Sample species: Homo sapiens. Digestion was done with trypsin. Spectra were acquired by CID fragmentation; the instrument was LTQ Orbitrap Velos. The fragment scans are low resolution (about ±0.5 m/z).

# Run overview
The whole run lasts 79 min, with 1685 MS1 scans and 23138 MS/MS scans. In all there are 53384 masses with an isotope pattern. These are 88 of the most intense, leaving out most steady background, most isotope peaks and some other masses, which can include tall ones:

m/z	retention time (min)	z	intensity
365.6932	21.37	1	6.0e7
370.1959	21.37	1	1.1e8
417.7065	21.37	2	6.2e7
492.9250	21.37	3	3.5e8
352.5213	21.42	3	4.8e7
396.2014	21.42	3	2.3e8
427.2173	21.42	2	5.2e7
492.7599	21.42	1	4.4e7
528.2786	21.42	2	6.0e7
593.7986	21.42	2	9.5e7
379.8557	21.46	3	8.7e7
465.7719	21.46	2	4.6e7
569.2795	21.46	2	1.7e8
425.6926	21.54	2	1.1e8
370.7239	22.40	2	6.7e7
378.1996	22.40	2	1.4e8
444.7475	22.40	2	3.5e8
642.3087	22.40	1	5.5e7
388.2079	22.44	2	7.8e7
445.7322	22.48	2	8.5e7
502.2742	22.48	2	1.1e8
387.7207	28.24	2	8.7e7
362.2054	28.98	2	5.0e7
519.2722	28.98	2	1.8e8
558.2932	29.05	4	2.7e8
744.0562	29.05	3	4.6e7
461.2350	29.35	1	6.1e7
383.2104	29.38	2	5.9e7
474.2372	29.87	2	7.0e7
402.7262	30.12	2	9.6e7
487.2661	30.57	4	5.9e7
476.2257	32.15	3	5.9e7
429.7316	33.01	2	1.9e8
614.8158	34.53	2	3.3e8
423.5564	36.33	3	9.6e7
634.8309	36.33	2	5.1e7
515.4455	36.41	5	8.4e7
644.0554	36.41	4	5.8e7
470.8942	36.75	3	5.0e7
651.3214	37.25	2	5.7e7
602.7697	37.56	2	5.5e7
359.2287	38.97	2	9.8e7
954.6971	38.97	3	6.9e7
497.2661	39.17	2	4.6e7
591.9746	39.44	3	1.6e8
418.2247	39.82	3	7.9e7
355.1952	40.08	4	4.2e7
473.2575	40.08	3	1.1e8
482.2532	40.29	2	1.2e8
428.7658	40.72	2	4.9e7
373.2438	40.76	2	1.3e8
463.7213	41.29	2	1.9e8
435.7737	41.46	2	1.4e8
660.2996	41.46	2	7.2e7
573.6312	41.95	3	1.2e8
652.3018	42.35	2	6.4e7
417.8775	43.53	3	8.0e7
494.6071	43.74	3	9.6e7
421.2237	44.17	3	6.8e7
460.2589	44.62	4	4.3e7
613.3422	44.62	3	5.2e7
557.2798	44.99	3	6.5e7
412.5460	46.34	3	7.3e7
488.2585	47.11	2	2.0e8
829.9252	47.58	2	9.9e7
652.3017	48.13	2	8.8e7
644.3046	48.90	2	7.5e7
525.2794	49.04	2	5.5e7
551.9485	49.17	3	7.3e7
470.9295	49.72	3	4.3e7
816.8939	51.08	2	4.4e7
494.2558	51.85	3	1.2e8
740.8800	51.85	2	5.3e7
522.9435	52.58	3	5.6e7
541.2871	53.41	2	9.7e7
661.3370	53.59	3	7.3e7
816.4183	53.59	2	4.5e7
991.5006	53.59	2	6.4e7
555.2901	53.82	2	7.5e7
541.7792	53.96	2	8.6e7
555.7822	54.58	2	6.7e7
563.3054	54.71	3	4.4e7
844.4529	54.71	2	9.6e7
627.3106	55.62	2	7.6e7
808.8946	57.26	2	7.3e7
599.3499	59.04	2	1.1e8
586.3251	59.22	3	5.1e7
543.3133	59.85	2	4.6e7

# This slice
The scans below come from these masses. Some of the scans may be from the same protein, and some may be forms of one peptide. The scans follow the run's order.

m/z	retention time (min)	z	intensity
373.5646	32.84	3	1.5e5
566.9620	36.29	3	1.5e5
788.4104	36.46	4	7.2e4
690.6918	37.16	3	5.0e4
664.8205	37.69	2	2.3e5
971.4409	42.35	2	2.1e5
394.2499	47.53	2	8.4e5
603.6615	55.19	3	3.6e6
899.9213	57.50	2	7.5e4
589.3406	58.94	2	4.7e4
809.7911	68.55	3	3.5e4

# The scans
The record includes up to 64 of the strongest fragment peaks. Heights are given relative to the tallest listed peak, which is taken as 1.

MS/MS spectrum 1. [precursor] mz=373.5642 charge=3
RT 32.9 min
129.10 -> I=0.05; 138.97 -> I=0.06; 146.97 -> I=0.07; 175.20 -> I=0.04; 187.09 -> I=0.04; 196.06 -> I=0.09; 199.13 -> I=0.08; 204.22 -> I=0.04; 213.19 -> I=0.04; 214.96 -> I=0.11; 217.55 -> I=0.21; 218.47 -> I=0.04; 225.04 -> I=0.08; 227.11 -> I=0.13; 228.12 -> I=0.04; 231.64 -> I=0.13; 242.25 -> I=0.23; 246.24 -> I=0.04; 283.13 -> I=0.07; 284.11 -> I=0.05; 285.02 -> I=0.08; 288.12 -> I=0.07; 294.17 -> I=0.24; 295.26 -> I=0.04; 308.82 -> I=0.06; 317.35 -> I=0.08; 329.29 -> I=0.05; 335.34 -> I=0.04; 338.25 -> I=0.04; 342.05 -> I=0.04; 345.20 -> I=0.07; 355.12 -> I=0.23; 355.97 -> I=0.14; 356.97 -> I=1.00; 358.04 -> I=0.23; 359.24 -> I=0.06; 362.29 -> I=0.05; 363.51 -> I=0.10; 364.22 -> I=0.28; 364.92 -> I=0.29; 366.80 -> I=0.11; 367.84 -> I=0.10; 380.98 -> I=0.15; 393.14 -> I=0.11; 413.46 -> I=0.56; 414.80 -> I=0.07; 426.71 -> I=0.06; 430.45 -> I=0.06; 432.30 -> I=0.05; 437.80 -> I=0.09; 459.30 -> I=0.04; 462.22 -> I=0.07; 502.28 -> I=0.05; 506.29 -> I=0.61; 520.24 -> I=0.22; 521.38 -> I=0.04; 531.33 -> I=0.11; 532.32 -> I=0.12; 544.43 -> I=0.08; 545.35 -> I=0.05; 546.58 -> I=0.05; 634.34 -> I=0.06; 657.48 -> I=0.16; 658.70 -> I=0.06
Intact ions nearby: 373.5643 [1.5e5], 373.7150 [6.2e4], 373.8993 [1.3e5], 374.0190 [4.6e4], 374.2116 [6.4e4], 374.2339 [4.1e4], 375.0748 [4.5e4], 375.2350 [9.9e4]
Leading candidate: RHPALNAIVK 0.99
From: G patch domain-containing protein 2-like (GPATCH2L, Q9NWQ4)
Peak identities:
146.97,y1
196.06,b3++
231.64,b4++
246.24,y2
294.17,b2
329.29,y6++
345.20,b6++
364.92,y7++
380.98,b7++
413.46,y8++
430.45,y4
462.22,b4
544.43,y5
657.48,y6

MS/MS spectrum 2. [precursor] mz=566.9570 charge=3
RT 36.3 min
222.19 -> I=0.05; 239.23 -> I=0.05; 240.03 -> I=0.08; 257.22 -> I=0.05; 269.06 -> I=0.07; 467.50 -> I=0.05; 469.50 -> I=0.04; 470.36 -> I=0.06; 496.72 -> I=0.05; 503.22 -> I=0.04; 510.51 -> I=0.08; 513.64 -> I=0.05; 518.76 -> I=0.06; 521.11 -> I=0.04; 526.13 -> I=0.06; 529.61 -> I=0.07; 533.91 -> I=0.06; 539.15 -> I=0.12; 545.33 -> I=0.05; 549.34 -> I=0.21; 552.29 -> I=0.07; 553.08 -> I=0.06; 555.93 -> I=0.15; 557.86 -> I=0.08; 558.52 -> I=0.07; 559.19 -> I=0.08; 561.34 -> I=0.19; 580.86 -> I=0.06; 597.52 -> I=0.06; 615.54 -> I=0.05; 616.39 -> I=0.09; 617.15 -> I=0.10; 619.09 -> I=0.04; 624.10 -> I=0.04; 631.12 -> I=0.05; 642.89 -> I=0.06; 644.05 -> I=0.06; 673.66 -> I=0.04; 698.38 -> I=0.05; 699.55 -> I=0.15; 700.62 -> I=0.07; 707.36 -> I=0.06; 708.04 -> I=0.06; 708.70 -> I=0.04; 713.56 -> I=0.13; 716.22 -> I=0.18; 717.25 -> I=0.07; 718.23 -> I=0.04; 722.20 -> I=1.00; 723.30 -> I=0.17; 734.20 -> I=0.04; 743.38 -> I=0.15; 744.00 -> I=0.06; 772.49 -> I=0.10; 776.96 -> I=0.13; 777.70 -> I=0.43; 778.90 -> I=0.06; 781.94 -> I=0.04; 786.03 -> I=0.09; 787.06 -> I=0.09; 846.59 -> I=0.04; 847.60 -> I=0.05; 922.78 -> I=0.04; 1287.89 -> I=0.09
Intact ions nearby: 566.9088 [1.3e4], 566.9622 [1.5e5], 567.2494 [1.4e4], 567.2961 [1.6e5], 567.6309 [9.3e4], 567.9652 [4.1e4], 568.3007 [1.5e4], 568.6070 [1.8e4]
Leading candidate: KQPIKEEFTEAEIH 0.99
From: Tumor protein p73 (TP73, O15350)
Peak identities:
239.23,b2-H2O
257.22,b2
269.06,y2
561.34,precursor-H2O+++
617.15,y10++
699.55,y6
700.62,y6 iso1
716.22,b12++
722.20,y12++
772.49,b13++
776.96,y13-H2O++
777.70,y13-NH3++
786.03,y13++
846.59,y7

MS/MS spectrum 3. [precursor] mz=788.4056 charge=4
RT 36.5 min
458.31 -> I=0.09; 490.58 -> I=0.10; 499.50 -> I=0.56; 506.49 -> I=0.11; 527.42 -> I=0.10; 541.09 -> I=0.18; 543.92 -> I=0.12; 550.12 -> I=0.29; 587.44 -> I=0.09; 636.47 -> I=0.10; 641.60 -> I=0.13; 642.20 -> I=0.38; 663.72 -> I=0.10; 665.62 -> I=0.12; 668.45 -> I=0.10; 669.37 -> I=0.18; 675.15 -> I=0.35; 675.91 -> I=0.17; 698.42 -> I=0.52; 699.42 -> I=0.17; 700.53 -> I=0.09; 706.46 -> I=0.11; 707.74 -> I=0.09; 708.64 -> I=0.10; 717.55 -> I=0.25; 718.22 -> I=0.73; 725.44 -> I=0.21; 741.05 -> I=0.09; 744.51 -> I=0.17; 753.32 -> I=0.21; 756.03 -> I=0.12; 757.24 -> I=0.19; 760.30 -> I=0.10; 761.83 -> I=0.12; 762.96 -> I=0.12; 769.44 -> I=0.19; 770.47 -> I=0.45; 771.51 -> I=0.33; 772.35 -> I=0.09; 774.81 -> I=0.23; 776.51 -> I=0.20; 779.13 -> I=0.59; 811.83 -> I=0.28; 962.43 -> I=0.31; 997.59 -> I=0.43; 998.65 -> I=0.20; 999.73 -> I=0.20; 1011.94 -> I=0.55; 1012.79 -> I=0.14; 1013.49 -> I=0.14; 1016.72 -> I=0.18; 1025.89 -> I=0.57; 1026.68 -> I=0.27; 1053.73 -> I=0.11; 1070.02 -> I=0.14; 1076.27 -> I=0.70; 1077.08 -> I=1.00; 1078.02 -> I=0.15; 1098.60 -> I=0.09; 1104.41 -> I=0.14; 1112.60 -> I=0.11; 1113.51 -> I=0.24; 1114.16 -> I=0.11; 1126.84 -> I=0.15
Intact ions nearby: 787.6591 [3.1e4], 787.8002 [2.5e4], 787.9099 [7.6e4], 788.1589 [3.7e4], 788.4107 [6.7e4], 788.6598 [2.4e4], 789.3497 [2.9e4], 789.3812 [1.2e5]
Leading candidate: RKPVATASLSSPSAVHM(+15.99)DAVEPTTPASQAPK as its M+3 isotope 0.85
From: G patch domain-containing protein 2-like (GPATCH2L, Q9NWQ4)
Peak identities:
499.50,y10++
506.49,b10++
550.12,b11++
675.15,b20+++
698.42,y7
699.42,y7 iso1
962.43,b19++
997.59,y10
998.65,y10 iso1
1011.94,b20++ or b10
1025.89,y20++
1076.27,b21++
1112.60,y22++
1126.84,y11

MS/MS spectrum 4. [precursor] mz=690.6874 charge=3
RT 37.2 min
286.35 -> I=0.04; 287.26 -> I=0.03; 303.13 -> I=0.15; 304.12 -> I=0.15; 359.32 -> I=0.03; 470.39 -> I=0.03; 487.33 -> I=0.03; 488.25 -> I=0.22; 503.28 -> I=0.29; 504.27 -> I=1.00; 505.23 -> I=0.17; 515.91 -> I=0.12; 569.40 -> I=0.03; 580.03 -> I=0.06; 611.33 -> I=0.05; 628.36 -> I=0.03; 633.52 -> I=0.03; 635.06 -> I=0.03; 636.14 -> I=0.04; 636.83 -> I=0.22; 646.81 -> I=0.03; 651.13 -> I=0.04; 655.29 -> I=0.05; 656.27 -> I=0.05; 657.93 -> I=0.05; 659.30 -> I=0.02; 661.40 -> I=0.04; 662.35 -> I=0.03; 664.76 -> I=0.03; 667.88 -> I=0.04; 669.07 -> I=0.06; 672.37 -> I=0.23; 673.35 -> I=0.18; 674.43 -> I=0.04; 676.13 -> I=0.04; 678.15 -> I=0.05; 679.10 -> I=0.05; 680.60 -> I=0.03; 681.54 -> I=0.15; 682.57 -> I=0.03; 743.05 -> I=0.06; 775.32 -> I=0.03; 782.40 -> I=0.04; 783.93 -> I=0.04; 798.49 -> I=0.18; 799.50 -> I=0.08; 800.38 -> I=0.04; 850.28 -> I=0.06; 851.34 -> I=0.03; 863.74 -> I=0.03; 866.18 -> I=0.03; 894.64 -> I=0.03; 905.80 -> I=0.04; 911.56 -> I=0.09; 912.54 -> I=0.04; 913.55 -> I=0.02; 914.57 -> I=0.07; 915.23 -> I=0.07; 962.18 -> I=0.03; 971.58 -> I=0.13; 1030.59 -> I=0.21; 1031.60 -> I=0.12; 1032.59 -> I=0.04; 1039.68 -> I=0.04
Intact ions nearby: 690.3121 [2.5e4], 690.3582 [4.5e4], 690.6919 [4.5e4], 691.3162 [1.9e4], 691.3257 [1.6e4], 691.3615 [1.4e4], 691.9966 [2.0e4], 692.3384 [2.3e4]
Leading candidate: KLETNPDIKPSN(+0.98)VEPMEK 0.65; else KLETNPDIKPSNVEPMEK as its M+1 isotope 0.15
From: Guanine nucleotide-binding protein-like 3 (GNL3, Q9BVP2)
Peak identities for the leading candidate:
504.27,y4
505.23,y4 iso1
636.83,y11++
743.05,y13++
798.49,b7
799.50,b7 iso1
911.56,b8
912.54,b8 iso1
971.58,y17++
1039.68,b9

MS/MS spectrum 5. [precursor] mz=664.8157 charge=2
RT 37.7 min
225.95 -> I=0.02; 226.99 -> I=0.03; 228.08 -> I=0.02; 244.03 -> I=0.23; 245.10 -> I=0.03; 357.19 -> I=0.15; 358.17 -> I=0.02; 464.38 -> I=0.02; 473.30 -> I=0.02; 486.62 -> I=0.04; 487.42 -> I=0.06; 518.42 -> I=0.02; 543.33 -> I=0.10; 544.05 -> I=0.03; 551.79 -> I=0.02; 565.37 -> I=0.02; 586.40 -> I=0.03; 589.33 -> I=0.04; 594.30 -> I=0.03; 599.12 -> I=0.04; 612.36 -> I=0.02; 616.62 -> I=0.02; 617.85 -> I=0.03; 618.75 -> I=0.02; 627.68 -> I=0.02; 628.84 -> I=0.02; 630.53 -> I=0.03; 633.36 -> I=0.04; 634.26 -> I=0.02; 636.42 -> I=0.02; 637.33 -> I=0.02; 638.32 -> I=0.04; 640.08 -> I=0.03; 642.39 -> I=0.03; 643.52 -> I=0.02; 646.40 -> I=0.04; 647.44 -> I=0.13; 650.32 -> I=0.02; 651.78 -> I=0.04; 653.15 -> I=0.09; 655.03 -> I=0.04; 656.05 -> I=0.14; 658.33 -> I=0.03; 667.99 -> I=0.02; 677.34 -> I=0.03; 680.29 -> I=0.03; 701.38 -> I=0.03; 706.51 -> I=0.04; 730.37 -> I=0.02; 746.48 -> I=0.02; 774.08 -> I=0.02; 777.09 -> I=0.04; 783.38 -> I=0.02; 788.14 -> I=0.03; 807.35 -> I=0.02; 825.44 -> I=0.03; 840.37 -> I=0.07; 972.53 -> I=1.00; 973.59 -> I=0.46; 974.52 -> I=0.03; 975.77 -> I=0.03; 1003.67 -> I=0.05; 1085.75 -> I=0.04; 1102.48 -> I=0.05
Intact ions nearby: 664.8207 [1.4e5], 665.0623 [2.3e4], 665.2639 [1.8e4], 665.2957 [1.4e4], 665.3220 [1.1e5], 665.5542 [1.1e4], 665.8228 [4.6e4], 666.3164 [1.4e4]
Leading candidate: DQIPELENNEK 0.75
From: Myc proto-oncogene protein (MYC, P01106), if the peptide is right
Peak identities:
244.03,b2
357.19,b3
358.17,b3 iso1
543.33,y9++
565.37,b5-H2O
633.36,y5
634.26,y5 iso1
656.05,precursor-H2O++
746.48,y6
807.35,b7-H2O
825.44,b7
972.53,y8
973.59,y8 iso1

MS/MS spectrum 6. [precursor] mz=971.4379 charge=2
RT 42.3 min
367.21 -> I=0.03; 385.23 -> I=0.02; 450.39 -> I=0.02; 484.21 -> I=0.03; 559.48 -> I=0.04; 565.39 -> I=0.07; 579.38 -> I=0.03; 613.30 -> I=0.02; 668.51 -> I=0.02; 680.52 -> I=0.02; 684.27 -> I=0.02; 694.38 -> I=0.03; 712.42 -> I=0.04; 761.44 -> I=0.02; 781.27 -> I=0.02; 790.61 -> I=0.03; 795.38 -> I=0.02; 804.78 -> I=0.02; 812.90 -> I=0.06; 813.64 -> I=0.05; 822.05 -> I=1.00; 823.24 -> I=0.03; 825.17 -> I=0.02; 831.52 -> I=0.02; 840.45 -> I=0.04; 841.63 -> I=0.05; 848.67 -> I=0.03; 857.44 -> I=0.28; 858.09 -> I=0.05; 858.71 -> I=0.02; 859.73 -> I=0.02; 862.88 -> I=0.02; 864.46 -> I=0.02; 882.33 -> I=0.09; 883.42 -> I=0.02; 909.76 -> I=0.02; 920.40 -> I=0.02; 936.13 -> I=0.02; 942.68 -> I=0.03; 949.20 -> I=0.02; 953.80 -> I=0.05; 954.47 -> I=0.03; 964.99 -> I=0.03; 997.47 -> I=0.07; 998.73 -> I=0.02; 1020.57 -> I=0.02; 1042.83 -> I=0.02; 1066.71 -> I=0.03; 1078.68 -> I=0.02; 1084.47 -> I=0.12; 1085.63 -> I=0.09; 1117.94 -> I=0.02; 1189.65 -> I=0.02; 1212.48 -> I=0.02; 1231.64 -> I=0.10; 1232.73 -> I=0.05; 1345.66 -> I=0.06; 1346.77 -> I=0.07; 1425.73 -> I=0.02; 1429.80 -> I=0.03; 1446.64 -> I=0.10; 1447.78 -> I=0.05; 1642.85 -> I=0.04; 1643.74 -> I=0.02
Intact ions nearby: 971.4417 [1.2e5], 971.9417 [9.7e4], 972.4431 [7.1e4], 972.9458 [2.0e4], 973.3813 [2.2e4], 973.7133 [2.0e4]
Leading candidate: EVAPVTNFSDSDDTM(+15.99)VAK 0.99
From: G patch domain-containing protein 2-like (GPATCH2L, Q9NWQ4)
Peak identities:
565.39,y5
579.38,b6-H2O
680.52,y6
694.38,b7-NH3
795.38,y7
822.05,y15++
840.45,b8-H2O
841.63,b8-NH3
857.44,y16++
864.46,y8-H2O
882.33,y8
883.42,y8 iso1
997.47,y9
1084.47,y10
1085.63,y10 iso1
1231.64,y11
1232.73,y11 iso1
1345.66,y12
1446.64,y13
1447.78,y13 iso1
1642.85,y15
1643.74,y15 iso1

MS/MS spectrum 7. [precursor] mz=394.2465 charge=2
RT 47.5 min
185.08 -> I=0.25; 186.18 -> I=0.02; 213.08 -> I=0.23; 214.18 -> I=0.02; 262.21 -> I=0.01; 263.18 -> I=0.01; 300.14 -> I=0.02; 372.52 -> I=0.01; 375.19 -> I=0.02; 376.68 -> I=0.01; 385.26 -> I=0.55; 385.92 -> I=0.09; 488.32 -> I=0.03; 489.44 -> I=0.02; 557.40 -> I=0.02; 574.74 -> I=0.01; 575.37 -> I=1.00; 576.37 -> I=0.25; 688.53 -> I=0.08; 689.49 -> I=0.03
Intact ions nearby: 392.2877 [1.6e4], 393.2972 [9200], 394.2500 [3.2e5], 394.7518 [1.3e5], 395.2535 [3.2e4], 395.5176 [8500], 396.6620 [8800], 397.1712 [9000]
Leading candidate: VLSLLDK 0.99
From: Caveolae-associated protein 1 (CAVIN1, Q6NZI2) (or a close relative)
Peak identities:
185.08,a2
213.08,b2
262.21,y2
375.19,y3
385.26,precursor-H2O++
488.32,y4
575.37,y5
576.37,y5 iso1
688.53,y6
689.49,y6 iso1

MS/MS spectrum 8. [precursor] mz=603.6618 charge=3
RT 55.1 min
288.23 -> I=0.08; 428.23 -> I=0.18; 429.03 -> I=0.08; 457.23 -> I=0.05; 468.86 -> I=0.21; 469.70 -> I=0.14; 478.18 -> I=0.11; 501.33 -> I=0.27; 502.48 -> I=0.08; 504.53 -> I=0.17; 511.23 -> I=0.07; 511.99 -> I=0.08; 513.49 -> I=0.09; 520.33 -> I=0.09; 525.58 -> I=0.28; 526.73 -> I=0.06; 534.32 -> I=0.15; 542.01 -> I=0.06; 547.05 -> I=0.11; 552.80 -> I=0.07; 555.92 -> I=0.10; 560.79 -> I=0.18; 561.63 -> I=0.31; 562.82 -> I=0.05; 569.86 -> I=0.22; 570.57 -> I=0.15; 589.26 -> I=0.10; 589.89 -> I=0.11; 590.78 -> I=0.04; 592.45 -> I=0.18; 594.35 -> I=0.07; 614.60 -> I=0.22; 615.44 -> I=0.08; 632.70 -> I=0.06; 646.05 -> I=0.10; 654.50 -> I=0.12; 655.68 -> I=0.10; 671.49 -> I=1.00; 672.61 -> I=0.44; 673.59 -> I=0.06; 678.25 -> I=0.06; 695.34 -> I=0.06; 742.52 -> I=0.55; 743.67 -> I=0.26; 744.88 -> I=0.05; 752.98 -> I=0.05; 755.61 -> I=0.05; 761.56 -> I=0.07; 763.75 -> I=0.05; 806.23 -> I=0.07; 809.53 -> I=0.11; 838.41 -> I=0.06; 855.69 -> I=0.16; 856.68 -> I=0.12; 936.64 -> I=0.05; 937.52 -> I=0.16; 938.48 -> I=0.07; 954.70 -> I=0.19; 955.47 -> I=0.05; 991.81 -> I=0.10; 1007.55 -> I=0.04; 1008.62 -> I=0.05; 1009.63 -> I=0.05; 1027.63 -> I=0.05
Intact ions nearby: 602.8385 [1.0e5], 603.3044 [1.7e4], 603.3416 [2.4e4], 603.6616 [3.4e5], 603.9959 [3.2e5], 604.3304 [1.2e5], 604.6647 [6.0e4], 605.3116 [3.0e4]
Leading candidate: HC[+45.9877]ITLLRALATNPALR 0.60
From: E3 ubiquitin-protein ligase UBR4 (UBR4, Q5T4S7), if the peptide is right
Peak identities:
288.23,y2
468.86,b8-H2O++
478.18,b8++
501.33,b4
502.48,b4 iso1
525.58,b9-H2O++
534.32,b9++
542.01,y10++
569.86,b10++
570.57,y5
614.60,b5
615.44,b5 iso1
654.50,y6-NH3
671.49,y6
672.61,y6 iso1
742.52,y7
743.67,y7 iso1
761.56,b14++
855.69,y8
936.64,b8-H2O
954.70,b8

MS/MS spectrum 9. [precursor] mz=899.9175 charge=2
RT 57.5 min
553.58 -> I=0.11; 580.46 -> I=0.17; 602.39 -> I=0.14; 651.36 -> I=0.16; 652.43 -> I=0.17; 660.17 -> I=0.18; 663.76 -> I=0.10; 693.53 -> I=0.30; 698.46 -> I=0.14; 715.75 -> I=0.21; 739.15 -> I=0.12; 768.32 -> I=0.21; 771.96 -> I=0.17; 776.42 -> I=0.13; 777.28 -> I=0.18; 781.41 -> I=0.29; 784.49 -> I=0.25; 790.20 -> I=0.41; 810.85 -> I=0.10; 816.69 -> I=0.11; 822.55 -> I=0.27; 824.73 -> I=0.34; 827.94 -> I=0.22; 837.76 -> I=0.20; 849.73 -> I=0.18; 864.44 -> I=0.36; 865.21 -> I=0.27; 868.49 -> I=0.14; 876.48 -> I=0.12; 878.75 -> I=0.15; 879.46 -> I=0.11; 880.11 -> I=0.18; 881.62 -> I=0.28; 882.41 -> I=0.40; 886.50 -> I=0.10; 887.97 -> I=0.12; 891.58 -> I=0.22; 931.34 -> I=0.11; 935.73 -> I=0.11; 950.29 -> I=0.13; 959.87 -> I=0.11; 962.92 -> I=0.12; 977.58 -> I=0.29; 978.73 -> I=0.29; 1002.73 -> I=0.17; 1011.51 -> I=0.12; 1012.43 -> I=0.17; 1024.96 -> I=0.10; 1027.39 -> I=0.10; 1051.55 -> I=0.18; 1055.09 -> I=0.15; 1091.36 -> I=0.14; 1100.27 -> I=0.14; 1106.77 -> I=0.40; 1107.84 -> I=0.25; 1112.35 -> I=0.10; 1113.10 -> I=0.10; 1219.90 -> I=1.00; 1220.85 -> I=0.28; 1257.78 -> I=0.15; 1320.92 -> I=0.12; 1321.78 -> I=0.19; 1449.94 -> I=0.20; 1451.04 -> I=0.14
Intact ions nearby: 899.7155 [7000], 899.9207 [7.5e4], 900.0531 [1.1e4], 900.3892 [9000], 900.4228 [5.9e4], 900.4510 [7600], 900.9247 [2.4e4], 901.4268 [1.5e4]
Leading candidate: GSSPDVHALLEITEESD 0.99
From: Caveolae-associated protein 1 (CAVIN1, Q6NZI2)
Peak identities:
580.46,y5
693.53,y6
790.20,b15++
822.55,y7
824.73,b16-H2O++
864.44,b9
935.73,y8
1106.77,b11
1107.84,b11 iso1
1219.90,b12
1220.85,b12 iso1
1320.92,b13
1449.94,b14
1451.04,b14 iso1

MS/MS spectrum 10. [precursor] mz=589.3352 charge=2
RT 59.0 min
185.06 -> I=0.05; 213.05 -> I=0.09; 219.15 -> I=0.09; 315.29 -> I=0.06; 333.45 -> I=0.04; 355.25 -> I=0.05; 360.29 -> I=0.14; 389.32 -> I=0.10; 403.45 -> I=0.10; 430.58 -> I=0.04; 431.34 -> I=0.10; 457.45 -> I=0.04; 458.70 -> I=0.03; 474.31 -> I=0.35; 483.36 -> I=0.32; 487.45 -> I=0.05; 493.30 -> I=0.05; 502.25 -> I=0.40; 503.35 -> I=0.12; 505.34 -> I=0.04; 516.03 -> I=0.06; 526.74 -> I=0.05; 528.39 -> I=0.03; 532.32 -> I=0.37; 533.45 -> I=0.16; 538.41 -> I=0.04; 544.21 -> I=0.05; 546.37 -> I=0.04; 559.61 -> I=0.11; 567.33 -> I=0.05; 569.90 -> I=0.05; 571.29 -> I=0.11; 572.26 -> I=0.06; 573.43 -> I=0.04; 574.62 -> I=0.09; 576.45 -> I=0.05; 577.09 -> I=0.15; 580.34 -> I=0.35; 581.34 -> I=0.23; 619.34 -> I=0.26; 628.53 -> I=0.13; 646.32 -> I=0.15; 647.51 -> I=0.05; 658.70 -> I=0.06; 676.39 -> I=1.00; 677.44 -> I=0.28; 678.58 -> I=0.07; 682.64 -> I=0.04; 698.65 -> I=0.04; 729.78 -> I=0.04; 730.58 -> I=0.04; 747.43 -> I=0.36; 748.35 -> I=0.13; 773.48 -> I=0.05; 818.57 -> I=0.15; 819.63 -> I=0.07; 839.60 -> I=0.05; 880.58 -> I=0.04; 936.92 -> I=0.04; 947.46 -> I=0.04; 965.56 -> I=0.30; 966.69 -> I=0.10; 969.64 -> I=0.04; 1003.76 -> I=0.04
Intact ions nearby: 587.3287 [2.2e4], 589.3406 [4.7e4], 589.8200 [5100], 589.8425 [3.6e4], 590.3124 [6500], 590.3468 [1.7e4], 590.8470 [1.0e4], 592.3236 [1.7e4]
Leading candidate: IVFAAGSPFLR 0.99
From: Zinc finger and BTB domain-containing protein 26 (ZBTB26, Q9HCK0)
Peak identities:
213.05,b2
360.29,b3
431.34,b4
474.31,y9-H2O++ or a5
483.36,y9++
502.25,b5
503.35,b5 iso1
532.32,y4
533.45,y4 iso1
580.34,precursor-H2O++
619.34,y5
646.32,b7
647.51,b7 iso1
676.39,y6
677.44,y6 iso1
747.43,y7
748.35,y7 iso1
818.57,y8
819.63,y8 iso1
947.46,y9-H2O
965.56,y9
966.69,y9 iso1

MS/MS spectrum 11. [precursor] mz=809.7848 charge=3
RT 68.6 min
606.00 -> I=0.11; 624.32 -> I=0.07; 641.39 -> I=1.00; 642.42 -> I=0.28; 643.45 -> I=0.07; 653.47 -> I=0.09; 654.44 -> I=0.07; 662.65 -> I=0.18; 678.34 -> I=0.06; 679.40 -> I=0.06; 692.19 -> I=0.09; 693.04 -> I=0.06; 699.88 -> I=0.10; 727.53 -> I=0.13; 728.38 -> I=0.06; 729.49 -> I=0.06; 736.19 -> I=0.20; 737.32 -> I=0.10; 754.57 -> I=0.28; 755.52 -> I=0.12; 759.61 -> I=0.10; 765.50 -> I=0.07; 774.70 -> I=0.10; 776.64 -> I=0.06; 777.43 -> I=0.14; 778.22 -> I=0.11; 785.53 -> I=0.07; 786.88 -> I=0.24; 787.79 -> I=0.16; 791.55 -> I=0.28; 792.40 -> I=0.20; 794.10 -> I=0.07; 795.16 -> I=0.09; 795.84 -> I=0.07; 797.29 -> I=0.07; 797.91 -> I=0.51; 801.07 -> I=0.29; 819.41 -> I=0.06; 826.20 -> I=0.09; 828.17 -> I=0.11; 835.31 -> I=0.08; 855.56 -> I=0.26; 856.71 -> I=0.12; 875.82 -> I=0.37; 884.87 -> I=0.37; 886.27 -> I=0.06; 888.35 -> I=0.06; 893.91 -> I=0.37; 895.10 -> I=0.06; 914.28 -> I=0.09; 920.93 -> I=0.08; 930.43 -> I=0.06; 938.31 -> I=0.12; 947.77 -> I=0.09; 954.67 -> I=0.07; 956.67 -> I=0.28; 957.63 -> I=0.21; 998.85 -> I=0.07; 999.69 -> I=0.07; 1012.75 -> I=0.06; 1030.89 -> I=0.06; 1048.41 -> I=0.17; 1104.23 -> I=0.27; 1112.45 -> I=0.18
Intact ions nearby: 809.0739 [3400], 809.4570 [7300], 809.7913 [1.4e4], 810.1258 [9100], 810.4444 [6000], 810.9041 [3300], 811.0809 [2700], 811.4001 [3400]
Leading candidate: Q(+0.98)EIEKPVAVSELFTTLPIVQGK 0.50; else QEIEKPVAVSELFTTLPIVQGK as its M+1 isotope 0.25
From: Ribonuclease P protein subunit p30 (RPP30, P78346), if the peptide is right
Peak identities for the leading candidate:
641.39,y6
642.42,y6 iso1
754.57,y7
755.52,y7 iso1
786.88,b14++
855.56,y8
856.71,y8 iso1
893.91,b16++
956.67,y9
957.63,y9 iso1

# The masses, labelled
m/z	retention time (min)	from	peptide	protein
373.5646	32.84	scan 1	RHPALNAIVK	GPATCH2L
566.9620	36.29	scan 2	KQPIKEEFTEAEIH	TP73
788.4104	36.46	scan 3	RKPVATASLSSPSAVHM(+15.99)DAVEPTTPASQAPK as its M+3 isotope	GPATCH2L
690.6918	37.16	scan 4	KLETNPDIKPSN(+0.98)VEPMEK (modification uncertain)	GNL3
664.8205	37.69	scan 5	DQIPELENNEK (uncertain)	MYC, if the peptide is right
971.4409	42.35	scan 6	EVAPVTNFSDSDDTM(+15.99)VAK	GPATCH2L
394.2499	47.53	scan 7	VLSLLDK	CAVIN1 (or a close relative)
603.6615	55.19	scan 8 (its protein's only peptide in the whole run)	HC[+45.9877]ITLLRALATNPALR (uncertain)	UBR4, if the peptide is right (rests on one peptide)
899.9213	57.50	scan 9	GSSPDVHALLEITEESD	CAVIN1
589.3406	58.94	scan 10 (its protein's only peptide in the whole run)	IVFAAGSPFLR	ZBTB26 (rests on one peptide)
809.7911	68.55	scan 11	Q(+0.98)EIEKPVAVSELFTTLPIVQGK (uncertain)	RPP30, if the peptide is right

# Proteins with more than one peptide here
- Scans 1, 3 and 6: 3 peptides of G patch domain-containing protein 2-like (GPATCH2L, Q9NWQ4). These scans cover residues 78-105 and 416-446 of its 482 residues.
- Scans 7 and 9: 2 peptides of Caveolae-associated protein 1 (CAVIN1, Q6NZI2). These scans cover residues 54-60 and 364-380 of its 390 residues. 1 of the peptides could also come from a close relative.